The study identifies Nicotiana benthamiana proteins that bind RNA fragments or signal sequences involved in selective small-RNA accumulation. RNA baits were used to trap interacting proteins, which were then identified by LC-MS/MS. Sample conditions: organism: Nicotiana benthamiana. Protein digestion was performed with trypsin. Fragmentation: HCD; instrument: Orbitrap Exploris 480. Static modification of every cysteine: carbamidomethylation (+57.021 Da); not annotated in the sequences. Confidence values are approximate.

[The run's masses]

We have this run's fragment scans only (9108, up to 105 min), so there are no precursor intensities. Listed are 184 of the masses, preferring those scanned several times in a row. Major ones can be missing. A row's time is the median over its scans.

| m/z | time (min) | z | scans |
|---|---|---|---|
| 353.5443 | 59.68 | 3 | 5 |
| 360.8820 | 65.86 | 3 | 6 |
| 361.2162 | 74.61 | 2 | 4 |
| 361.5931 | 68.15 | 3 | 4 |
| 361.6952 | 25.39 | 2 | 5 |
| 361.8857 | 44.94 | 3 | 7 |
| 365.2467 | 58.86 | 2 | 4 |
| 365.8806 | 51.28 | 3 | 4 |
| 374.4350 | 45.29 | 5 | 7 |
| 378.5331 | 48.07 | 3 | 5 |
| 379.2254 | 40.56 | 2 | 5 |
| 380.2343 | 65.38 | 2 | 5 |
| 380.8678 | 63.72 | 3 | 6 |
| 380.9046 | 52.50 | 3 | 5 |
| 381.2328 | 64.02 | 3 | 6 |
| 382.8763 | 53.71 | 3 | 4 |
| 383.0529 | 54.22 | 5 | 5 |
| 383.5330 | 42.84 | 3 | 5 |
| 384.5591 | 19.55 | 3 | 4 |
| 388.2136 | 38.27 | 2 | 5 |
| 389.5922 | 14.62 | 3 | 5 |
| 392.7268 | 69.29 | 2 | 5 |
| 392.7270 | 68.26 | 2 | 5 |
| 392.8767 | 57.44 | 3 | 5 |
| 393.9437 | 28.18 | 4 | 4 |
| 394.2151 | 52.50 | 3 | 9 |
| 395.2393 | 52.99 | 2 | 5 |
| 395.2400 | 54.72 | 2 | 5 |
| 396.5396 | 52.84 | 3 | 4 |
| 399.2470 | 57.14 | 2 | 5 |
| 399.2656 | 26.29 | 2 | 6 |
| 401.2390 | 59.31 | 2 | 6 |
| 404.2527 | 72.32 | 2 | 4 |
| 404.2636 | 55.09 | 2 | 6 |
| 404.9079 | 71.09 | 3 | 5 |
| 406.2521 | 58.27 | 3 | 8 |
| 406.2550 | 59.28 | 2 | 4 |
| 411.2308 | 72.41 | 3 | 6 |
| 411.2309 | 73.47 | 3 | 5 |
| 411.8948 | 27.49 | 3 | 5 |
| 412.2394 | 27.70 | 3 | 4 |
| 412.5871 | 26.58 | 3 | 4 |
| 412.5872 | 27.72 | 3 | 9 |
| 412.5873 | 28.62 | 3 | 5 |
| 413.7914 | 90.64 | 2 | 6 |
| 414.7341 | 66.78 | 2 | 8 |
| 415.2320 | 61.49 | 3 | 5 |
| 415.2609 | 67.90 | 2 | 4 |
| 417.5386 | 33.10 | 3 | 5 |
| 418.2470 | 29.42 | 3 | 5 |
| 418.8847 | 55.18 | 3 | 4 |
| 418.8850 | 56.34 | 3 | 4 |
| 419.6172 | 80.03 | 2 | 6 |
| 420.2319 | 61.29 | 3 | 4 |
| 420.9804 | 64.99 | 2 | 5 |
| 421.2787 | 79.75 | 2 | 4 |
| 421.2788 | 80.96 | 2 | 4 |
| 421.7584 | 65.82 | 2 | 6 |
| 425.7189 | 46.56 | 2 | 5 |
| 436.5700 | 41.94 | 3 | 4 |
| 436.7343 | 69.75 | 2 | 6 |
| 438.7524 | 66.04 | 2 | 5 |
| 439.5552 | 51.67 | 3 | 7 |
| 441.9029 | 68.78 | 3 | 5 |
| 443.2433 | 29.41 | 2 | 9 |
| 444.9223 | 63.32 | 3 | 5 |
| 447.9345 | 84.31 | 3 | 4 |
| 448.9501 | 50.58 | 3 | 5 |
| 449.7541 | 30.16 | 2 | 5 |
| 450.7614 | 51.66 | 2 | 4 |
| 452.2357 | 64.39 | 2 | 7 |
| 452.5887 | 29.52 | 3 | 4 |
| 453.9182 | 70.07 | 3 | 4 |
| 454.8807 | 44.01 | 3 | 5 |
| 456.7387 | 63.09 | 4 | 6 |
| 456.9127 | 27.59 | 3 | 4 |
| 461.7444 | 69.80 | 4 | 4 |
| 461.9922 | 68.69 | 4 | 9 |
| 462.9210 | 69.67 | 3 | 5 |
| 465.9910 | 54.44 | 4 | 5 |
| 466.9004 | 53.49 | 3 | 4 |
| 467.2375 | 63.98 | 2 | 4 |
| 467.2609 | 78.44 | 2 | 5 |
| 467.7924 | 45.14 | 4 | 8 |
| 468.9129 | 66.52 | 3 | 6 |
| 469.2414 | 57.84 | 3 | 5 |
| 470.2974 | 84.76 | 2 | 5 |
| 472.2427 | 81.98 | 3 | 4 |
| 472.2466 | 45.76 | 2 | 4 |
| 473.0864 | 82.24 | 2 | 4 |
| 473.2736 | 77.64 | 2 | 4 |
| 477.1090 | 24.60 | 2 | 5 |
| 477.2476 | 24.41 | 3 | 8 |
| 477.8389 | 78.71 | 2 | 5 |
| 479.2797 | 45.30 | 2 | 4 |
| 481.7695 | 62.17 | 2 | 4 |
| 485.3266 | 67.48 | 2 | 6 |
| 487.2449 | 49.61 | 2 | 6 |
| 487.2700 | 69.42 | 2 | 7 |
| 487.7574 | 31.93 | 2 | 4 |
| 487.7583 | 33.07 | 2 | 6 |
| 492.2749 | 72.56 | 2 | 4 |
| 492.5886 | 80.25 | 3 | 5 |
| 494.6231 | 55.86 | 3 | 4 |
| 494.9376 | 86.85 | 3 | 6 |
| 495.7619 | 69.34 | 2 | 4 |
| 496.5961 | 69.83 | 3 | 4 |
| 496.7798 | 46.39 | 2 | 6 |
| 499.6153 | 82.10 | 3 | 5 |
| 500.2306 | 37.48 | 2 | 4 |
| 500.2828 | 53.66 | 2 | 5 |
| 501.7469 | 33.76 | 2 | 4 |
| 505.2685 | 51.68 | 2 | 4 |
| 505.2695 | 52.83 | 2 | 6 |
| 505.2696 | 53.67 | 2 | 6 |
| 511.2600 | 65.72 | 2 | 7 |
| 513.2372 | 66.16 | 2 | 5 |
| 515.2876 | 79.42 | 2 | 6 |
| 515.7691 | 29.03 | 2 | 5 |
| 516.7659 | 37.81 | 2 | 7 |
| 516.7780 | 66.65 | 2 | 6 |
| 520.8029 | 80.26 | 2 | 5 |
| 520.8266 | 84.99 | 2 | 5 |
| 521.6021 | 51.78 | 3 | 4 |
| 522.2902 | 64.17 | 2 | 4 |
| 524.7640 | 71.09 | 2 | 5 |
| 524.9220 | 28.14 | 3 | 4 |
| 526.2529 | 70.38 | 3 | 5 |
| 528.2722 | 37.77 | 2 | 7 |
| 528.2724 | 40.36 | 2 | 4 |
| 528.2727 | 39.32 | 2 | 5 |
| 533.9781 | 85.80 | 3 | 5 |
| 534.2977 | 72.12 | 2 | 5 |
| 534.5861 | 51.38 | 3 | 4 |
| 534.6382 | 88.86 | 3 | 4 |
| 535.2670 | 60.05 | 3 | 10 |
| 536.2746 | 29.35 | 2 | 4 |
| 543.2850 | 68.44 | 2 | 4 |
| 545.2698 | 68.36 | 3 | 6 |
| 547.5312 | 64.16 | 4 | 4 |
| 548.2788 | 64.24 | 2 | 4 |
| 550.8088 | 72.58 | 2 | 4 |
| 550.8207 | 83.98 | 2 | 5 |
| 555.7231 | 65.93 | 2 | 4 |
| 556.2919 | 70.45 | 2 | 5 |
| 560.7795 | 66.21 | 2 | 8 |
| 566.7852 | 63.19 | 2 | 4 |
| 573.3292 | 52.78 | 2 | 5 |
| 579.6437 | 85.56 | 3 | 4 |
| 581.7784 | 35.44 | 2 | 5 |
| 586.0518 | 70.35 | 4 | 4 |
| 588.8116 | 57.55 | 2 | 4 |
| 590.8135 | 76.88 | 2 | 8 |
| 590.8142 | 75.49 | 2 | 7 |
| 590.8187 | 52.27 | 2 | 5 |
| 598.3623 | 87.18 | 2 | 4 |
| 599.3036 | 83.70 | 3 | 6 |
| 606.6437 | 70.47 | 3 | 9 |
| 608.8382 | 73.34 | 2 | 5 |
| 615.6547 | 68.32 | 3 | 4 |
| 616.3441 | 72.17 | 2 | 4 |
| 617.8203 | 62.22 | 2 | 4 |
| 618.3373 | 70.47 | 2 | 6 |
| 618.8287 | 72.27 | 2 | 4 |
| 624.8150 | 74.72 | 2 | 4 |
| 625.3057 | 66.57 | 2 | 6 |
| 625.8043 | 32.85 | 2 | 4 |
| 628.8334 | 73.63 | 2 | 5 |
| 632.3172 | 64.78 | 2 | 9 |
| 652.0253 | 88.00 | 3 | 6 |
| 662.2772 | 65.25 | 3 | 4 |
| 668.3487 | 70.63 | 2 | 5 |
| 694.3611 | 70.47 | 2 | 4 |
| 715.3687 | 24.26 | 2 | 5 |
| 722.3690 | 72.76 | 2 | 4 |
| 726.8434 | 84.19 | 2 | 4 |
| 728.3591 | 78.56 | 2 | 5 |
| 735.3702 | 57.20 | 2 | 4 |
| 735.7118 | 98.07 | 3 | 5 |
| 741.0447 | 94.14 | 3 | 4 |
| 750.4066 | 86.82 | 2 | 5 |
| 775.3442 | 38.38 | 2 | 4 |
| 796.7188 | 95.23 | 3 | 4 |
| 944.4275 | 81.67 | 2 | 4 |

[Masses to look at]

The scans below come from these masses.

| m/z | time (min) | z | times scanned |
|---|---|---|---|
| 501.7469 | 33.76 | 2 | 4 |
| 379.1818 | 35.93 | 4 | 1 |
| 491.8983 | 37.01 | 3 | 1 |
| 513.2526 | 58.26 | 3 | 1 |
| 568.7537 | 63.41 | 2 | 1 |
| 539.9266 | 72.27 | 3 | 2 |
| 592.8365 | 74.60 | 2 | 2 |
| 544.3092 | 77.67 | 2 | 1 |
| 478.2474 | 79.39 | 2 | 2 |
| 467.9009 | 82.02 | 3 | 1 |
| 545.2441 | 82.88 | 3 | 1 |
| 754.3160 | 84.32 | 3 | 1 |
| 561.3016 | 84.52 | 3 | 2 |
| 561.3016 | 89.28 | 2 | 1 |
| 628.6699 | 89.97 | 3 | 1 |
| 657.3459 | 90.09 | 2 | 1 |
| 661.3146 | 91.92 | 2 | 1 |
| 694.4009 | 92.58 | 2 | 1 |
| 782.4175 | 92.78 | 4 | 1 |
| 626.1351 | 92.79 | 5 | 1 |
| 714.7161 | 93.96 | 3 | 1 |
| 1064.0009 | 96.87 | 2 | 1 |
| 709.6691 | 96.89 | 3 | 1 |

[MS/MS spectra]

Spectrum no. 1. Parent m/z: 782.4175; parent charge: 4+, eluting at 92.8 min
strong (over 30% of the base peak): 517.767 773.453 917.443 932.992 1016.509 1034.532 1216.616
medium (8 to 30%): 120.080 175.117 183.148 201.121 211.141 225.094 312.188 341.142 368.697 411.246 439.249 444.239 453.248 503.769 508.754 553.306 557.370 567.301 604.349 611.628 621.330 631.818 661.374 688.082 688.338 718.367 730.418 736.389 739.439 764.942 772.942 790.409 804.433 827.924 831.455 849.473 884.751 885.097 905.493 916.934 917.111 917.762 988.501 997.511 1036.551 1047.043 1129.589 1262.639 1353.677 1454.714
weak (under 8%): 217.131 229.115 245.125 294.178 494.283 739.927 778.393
Interpretation: RKFTAGPFEVEPITVTHSIPDCSGIVLR
Conf.: 99%
Fragment assignments: 120.080: imm. F | 175.117: y1 | 183.148: PI-CO internal | 201.121: TV internal | 211.141: PI internal | 217.131: PF-CO internal | 225.094: HS internal | 229.115: EV internal | 245.125: PF internal | 294.178: PIT-H2O internal | 312.188: PIT internal | 439.249: VEPI internal | 444.239: b8-H2O 2+ | 453.248: b8 2+ | 508.754: y9 2+ | 517.767: b9 2+ | 557.370: y5 | 567.301: b10 2+ | 604.349: b5 | 631.818: b11 2+ | 661.374: b6 | 804.433: y7 | 827.924: y15 2+ | 905.493: b8 | 932.992: y17 2+ | 988.501: y18-H2O 2+ | 997.511: y18 2+ | 1016.509: y9 | 1034.532: b9 | 1047.043: y19 2+ | 1129.589: y10 | 1216.616: y11 | 1262.639: b11 | 1353.677: y12 | 1454.714: y13

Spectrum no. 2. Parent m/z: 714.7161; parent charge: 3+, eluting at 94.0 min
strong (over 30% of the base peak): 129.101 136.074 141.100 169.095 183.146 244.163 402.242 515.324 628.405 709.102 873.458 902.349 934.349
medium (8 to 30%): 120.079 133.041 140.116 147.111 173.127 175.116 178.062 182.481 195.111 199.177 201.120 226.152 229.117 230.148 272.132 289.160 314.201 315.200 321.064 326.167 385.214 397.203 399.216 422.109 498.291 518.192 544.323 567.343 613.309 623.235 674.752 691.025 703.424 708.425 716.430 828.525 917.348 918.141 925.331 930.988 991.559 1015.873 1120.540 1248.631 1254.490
Interpretation: APIDPSTLVKVEDIDAYAPK
Conf.: 90%
Fragment assignments: 129.101: y1-H2O | 136.074: imm. Y | 141.100: a2 | 147.111: y1 | 169.095: b2 | 226.152: y2-H2O | 244.163: y2 | 314.201: TLV internal | 315.200: y3 | 326.167: PID internal | 397.203: b4 | 399.216: PSTL internal | 691.025: y19 3+ | 873.458: y16 2+ | 1120.540: y10 | 1248.631: y11

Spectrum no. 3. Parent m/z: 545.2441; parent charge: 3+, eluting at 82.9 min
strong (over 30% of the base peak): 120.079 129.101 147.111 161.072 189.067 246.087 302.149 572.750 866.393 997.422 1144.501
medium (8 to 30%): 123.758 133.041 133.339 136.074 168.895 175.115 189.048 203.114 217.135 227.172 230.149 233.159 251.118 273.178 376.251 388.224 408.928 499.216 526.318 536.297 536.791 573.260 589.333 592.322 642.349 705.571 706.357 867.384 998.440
Interpretation: GMGMIFMCNSETKK
Conf.: 99%
Fragment assignments: 120.079: imm. F | 129.101: y1-H2O | 133.041: imm. C(cam) | 147.111: y1 | 161.072: a2 | 189.067: b2 | 246.087: b3 | 302.149: GMI internal | 376.251: y3 | 499.216: y8 2+ | 572.750: y9 2+ | 592.322: y5 | 706.357: y6 | 866.393: y7 | 997.422: y8 | 1144.501: y9

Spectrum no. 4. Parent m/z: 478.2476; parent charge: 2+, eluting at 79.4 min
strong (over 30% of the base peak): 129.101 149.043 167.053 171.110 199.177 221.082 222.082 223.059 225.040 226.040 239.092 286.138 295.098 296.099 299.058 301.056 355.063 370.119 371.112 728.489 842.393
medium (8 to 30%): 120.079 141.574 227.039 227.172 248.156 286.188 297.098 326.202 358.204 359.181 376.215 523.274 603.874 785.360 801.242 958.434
Interpretation: LGDFFQTK
Conf.: 98%
Fragment assignments: 120.079: imm. F | 129.101: y1-H2O | 171.110: b2 | 248.156: y2 | 286.138: b3 | 358.204: y3-H2O | 359.181: y3-NH3 | 376.215: y3 | 523.274: y4 | 785.360: y6 | 842.393: y7

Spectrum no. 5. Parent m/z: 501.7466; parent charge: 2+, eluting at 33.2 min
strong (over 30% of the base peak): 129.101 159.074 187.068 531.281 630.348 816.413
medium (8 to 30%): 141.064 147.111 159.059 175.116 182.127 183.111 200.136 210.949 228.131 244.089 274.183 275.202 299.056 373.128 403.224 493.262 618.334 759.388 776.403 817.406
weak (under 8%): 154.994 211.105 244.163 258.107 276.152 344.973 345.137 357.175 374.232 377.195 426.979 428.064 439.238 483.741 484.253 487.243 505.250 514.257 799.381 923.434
Interpretation: DAGEVQEVR
Conf.: 99%
Fragment assignments: 159.074: a2 | 175.116: y1 | 187.068: b2 | 200.136: VQ-CO internal | 228.131: VQ internal | 244.089: b3 | 258.107: QE internal | 274.183: y2 | 345.137: a4 | 373.128: b4 | 403.224: y3 | 514.257: y4-NH3 | 531.281: y4 | 630.348: y5 | 759.388: y6 | 799.381: y7-NH3 | 816.413: y7

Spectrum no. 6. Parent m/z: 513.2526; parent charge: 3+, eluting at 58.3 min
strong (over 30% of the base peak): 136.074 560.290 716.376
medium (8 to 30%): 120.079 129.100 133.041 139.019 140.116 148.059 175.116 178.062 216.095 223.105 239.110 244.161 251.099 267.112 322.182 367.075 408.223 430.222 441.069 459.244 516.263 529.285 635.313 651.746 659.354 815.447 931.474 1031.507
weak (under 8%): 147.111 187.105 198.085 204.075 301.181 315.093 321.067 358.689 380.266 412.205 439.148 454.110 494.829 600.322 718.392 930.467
Interpretation: YSQQTDVGVTHFR
Conf.: 99%
Fragment assignments: 120.079: imm. F | 136.074: imm. Y | 175.116: y1 | 198.085: SQ-H2O internal | 216.095: SQ internal | 223.105: a2 | 239.110: TH internal | 251.099: b2 | 322.182: y2 | 358.689: y6 2+ | 408.223: y7 2+ | 459.244: y3 | 516.263: y9 2+ | 560.290: y4 | 635.313: y11-H2O 2+ | 659.354: y5 | 716.376: y6 | 815.447: y7 | 930.467: y8 | 931.474: y8 M+1 | 1031.507: y9

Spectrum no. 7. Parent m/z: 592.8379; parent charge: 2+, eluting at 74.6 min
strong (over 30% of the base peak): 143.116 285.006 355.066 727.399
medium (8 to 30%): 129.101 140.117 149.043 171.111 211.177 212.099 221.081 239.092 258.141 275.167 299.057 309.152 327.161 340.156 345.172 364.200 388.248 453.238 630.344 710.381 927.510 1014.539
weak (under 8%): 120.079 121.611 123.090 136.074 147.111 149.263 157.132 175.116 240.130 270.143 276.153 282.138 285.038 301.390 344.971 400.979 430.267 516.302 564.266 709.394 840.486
Interpretation: GISSLPNQLGAK
Conf.: 99%
Fragment assignments: 129.101: y1-H2O | 143.116: a2 | 147.111: y1 | 171.111: b2 | 212.099: PN internal | 240.130: b3-H2O | 258.141: b3 | 275.167: y3 | 327.161: b4-H2O | 340.156: PNQ internal | 345.172: b4 | 364.200: y7 2+ | 388.248: y4 | 453.238: LPNQ internal | 516.302: y5 | 630.344: y6 | 710.381: y7-NH3 | 727.399: y7 | 840.486: y8 | 927.510: y9 | 1014.539: y10

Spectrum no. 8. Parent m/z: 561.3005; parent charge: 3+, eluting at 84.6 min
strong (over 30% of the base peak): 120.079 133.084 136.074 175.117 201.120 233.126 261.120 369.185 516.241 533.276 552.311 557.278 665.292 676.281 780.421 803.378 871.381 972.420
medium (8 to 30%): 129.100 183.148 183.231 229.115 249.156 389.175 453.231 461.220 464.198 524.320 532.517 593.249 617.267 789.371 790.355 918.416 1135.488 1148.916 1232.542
Interpretation: unidentified

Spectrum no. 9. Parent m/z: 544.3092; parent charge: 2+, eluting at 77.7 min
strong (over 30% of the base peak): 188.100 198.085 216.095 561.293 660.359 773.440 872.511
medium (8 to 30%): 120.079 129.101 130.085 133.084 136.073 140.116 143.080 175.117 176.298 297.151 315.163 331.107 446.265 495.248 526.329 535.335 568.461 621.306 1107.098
Interpretation: NTVLVDAISR
Conf.: 70%
Other candidates: NTVLVDALSR [30%]
Fragment assignments for the leading candidate: 175.117: y1 | 188.100: a2 | 198.085: b2-H2O | 216.095: b2 | 297.151: b3-H2O | 315.163: b3 | 446.265: y4 | 561.293: y5 | 660.359: y6 | 773.440: y7 | 872.511: y8

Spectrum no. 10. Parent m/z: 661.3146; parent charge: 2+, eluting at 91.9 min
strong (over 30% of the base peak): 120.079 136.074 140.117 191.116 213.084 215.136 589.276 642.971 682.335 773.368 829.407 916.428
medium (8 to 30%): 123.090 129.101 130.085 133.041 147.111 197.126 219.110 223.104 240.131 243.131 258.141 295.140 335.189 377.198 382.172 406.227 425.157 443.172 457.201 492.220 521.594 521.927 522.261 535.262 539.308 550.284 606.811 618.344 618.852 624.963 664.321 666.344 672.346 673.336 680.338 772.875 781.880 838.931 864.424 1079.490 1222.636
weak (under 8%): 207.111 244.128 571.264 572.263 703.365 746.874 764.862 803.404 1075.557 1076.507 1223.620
Interpretation: ELYSFFEASTK
Conf.: 90%
Fragment assignments: 120.079: imm. F | 129.101: y1-H2O | 130.085: y1-NH3 | 136.074: imm. Y | 147.111: y1 | 215.136: a2 | 243.131: b2 | 335.189: y3 | 382.172: SFF internal | 406.227: y4 | 535.262: y5 | 664.321: y6-H2O | 682.335: y6 | 829.407: y7 | 916.428: y8 | 1079.490: y9

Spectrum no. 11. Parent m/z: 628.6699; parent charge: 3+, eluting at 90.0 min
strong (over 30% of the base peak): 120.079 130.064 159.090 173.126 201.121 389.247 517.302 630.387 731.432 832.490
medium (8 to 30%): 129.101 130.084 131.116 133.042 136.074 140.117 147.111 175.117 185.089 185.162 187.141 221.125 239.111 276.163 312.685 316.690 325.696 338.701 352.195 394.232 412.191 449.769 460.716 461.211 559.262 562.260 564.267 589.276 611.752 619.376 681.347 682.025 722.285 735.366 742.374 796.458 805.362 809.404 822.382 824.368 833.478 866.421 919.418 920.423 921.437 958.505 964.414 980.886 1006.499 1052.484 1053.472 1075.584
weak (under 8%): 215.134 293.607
Interpretation: SLITHEQGWTTLQLTR
Conf.: 99%
Fragment assignments: 159.090: imm. W | 173.126: a2 | 175.117: y1 | 187.141: IT-CO internal | 201.121: b2 | 215.134: IT internal | 239.111: TH internal | 276.163: y2 | 352.195: ITH internal | 389.247: y3 | 517.302: y4 | 630.387: y5 | 681.347: b6 | 731.432: y6 | 735.366: y12 2+ | 809.404: b7 | 832.490: y7 | 866.421: b8 | 1075.584: y9

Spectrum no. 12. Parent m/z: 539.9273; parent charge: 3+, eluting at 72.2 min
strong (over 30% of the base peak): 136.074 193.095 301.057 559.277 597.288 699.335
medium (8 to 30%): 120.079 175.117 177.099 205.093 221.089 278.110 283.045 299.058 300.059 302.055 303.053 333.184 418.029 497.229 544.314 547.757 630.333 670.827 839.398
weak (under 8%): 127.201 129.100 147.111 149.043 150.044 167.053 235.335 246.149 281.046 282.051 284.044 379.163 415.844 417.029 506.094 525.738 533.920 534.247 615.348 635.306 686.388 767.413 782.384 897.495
Interpretation: GYGFVTYRDPESAR
Conf.: 99%
Fragment assignments: 120.079: imm. F | 136.074: imm. Y | 175.117: y1 | 177.099: GF-CO internal | 193.095: a2 | 205.093: GF internal | 221.089: b2 | 246.149: y2 | 278.110: b3 | 333.184: y3 | 497.229: y8 2+ | 533.920: precursor-H2O 3+ | 534.247: precursor-NH3 3+ | 547.757: y9 2+ | 559.277: y5 | 597.288: y10 2+ | 670.827: y11 2+ | 699.335: y12 2+

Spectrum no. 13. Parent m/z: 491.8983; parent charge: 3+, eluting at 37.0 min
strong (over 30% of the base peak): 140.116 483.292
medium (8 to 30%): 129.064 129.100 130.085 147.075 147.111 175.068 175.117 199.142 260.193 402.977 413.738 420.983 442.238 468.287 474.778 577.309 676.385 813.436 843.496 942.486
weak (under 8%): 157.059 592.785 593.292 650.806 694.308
Interpretation: SSDNQEHVSTELK
Conf.: 99%
Fragment assignments: 129.100: y1-H2O | 130.085: y1-NH3 | 147.075: a2 | 147.111: y1 | 157.059: b2-H2O | 175.068: b2 | 260.193: y2 | 577.309: y5 | 592.785: y10 2+ | 593.292: y10 2+ M+1 | 676.385: y6 | 813.436: y7 | 942.486: y8

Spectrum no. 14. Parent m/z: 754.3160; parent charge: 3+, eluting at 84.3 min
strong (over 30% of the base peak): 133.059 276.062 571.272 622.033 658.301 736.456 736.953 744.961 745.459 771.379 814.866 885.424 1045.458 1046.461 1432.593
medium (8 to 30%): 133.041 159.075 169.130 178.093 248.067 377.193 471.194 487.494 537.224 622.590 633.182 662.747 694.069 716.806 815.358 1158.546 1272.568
Interpretation: DCQNDPVCNLCNISGHMAR
Conf.: 99%
Fragment assignments: 133.041: imm. C(cam) | 248.067: a2 | 276.062: b2 | 377.193: y3 | 471.194: PVCN internal | 571.272: y5 | 633.182: b5 | 658.301: y6 | 716.806: y12 2+ | 771.379: y7 | 814.866: y14 2+ | 885.424: y8 | 1045.458: y9 | 1046.461: y9 M+1 | 1158.546: y10 | 1272.568: y11 | 1432.593: y12

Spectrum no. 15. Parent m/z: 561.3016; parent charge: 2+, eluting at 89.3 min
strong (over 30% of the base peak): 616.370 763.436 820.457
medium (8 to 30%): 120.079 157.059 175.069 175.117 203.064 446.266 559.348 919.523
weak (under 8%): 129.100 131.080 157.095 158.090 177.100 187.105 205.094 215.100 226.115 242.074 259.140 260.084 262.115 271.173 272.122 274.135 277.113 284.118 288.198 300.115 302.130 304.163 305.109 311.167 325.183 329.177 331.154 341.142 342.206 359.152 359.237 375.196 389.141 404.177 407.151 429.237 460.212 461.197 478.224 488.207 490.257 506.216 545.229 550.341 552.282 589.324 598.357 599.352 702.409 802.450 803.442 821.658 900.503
Interpretation: no reliable match

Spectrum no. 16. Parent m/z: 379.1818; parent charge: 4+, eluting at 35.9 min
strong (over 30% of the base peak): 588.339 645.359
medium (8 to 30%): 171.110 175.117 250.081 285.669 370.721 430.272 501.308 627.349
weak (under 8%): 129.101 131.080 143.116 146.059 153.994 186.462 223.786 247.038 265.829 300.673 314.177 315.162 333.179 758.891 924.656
Interpretation: none found

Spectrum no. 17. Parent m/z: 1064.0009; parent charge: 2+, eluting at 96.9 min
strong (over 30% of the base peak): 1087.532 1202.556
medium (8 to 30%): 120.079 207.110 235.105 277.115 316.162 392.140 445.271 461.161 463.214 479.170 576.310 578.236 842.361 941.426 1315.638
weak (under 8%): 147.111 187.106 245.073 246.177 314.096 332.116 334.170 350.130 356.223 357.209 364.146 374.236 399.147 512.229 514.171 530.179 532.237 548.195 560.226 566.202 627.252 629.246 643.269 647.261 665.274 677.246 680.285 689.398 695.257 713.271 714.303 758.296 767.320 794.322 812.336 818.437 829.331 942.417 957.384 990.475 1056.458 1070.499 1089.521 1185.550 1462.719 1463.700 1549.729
Interpretation: VSFEDSFIDPGDEIMAQVK
Conf.: 99%
Fragment assignments: 120.079: imm. F | 147.111: y1 | 187.106: b2 | 207.110: SF-CO internal | 235.105: SF internal | 245.073: ED internal | 246.177: y2 | 277.115: FE internal | 316.162: b3-H2O | 334.170: b3 | 350.130: DSF internal | 356.223: y3-H2O | 357.209: y3-NH3 | 364.146: SFE internal | 374.236: y3 | 392.140: FED internal | 399.147: PGDE internal | 445.271: y4 | 463.214: b4 | 479.170: SFED internal | 512.229: PGDEI internal | 560.226: b5-H2O | 576.310: y5 | 578.236: b5 | 643.269: PGDEIM internal | 647.261: b6-H2O | 665.274: b6 | 689.398: y6 | 794.322: b7-H2O | 812.336: b7 | 818.437: y7 | 990.475: y9 | 1070.499: y10-NH3 | 1087.532: y10 | 1185.550: y11-NH3 | 1202.556: y11 | 1315.638: y12 | 1462.719: y13 | 1549.729: y14

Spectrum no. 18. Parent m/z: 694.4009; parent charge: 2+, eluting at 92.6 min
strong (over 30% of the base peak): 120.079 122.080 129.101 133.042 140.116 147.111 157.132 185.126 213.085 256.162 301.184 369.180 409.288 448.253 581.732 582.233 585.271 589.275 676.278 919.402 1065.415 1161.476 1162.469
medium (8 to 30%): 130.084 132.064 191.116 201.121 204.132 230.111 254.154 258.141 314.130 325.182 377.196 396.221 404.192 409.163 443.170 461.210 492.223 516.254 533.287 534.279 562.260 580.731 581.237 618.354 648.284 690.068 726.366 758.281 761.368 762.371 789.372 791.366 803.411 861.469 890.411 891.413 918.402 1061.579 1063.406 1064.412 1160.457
Interpretation: AIAASLATAGIFPGK
Conf.: 99%
Fragment assignments: 120.079: imm. F | 129.101: y1-H2O | 130.084: y1-NH3 | 147.111: y1 | 157.132: a2 | 185.126: b2 | 204.132: y2 | 230.111: AAS internal | 256.162: b3 | 301.184: y3 | 396.221: b5-H2O | 448.253: y4 | 618.354: y6 | 861.469: y9 | 1061.579: y11

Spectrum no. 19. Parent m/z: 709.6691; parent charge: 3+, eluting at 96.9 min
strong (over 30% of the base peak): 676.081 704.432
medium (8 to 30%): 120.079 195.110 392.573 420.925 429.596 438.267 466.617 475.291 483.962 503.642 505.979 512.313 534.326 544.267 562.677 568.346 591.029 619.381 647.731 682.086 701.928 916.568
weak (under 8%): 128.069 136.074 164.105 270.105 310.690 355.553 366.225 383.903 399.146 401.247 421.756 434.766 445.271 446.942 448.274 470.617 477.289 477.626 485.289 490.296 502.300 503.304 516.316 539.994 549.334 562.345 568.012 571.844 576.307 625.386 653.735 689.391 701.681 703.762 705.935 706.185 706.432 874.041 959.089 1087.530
Same neutral mass as scan 17, in a different charge state and at about the same time. Shared peaks include scan 17's y4, y5, y6 and y10.
Interpretation: VSFEDSFIDPGDEIMAQVK
Conf.: 60%
Fragment assignments: 120.079: imm. F | 445.271: y4 | 544.267: y10 2+ | 576.307: y5 | 689.391: y6 | 1087.530: y10

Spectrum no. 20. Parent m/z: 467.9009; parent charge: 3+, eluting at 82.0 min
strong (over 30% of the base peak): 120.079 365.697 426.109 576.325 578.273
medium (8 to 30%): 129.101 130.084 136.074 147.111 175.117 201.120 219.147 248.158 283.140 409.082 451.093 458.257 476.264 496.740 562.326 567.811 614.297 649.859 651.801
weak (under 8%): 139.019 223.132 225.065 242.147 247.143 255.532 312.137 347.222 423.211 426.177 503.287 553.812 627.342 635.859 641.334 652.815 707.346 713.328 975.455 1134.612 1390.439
Interpretation: VFYFDVGENRR
Conf.: 95%
Fragment assignments: 120.079: imm. F | 136.074: imm. Y | 175.117: y1 | 219.147: a2 | 223.132: y3 2+ | 247.143: b2 | 365.697: y6 2+ | 423.211: y7 2+ | 496.740: y8 2+ | 578.273: y9 2+ | 614.297: b10 2+ | 651.801: y10 2+ | 975.455: y8-NH3

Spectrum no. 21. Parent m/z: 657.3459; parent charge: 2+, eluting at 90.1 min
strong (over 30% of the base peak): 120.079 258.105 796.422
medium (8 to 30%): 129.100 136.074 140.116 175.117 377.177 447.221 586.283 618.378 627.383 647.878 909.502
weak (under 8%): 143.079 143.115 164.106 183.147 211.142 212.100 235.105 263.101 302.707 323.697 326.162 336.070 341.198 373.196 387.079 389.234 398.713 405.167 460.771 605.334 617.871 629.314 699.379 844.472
Interpretation: AADFLPLEGGPAR
Conf.: 99%
Fragment assignments: 120.079: imm. F | 143.079: b2 | 175.117: y1 | 183.147: LP-CO internal | 211.142: LP internal | 212.100: GGP internal | 235.105: DF-CO internal | 258.105: b3 | 263.101: DF internal | 377.177: a4 | 398.713: y8 2+ | 405.167: b4 | 447.221: ADFL internal | 586.283: y6 | 699.379: y7 | 796.422: y8 | 909.502: y9

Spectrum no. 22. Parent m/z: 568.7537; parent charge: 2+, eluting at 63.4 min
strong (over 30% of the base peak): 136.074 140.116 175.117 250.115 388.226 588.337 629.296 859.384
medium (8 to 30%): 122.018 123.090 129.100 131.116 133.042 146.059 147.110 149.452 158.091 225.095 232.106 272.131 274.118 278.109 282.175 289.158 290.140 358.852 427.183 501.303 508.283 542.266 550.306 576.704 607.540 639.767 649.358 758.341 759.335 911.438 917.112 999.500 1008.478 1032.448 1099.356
Interpretation: NYTESYFGR
Conf.: 99%
Fragment assignments: 136.074: imm. Y | 158.091: y1-NH3 | 175.117: y1 | 250.115: a2 | 278.109: b2 | 542.266: y4 | 629.296: y5 | 758.341: y6 | 859.384: y7

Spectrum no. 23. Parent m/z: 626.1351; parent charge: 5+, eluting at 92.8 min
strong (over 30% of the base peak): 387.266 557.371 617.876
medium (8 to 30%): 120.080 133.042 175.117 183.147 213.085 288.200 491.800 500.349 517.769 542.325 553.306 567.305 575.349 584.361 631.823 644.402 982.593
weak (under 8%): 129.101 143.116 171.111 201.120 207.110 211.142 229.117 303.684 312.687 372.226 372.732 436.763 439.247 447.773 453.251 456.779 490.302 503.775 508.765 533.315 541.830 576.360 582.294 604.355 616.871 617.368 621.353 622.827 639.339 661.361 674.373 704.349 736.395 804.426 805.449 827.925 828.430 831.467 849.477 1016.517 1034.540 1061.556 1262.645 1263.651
The same neutral mass as scan 1, in a different charge state and at about the same time. The peaks in common include that scan's b11, b11 2+, y1, y5, y7, y9, y9 2+ and y15 2+.
Interpretation: RKFTAGPFEVEPITVTHSIPDCSGIVLR
Conf.: 99%
Fragment assignments: 120.080: imm. F | 133.042: imm. C(cam) | 175.117: y1 | 288.200: y2 | 387.266: y3 | 453.251: b8 2+ | 500.349: y4 | 508.765: y9 2+ | 517.769: b9 2+ | 533.315: b4 | 557.371: y5 | 567.305: b10 2+ | 576.360: a5 | 604.355: b5 | 622.827: b11-H2O 2+ | 631.823: b11 2+ | 644.402: y6 | 661.361: b6 | 804.426: y7 | 827.925: y15 2+ | 828.430: b15-NH3 2+ | 1016.517: y9 | 1034.540: b9 | 1262.645: b11 | 1263.651: b11 M+1

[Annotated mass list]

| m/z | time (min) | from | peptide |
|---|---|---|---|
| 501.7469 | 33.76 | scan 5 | DAGEVQEVR |
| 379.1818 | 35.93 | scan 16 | unassigned |
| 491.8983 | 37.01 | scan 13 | SSDNQEHVSTELK |
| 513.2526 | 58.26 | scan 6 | YSQQTDVGVTHFR |
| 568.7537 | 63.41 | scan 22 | NYTESYFGR |
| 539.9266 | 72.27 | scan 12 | GYGFVTYRDPESAR |
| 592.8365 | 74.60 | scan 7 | GISSLPNQLGAK |
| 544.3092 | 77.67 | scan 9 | NTVLVDAISR (I or L uncertain) |
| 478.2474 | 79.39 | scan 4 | LGDFFQTK |
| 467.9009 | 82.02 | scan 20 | VFYFDVGENRR |
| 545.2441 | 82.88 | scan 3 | GMGMIFMCNSETKK |
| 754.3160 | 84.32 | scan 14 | DCQNDPVCNLCNISGHMAR |
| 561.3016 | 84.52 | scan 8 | unassigned |
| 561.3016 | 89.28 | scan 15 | unassigned |
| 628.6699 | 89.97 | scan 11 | SLITHEQGWTTLQLTR |
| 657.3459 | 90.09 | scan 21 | AADFLPLEGGPAR |
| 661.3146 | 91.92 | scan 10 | ELYSFFEASTK |
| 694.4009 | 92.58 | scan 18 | AIAASLATAGIFPGK |
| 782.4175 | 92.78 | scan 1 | RKFTAGPFEVEPITVTHSIPDCSGIVLR |
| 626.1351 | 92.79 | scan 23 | RKFTAGPFEVEPITVTHSIPDCSGIVLR |
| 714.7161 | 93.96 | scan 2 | APIDPSTLVKVEDIDAYAPK |
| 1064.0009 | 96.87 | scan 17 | VSFEDSFIDPGDEIMAQVK |
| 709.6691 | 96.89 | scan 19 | VSFEDSFIDPGDEIMAQVK (uncertain) |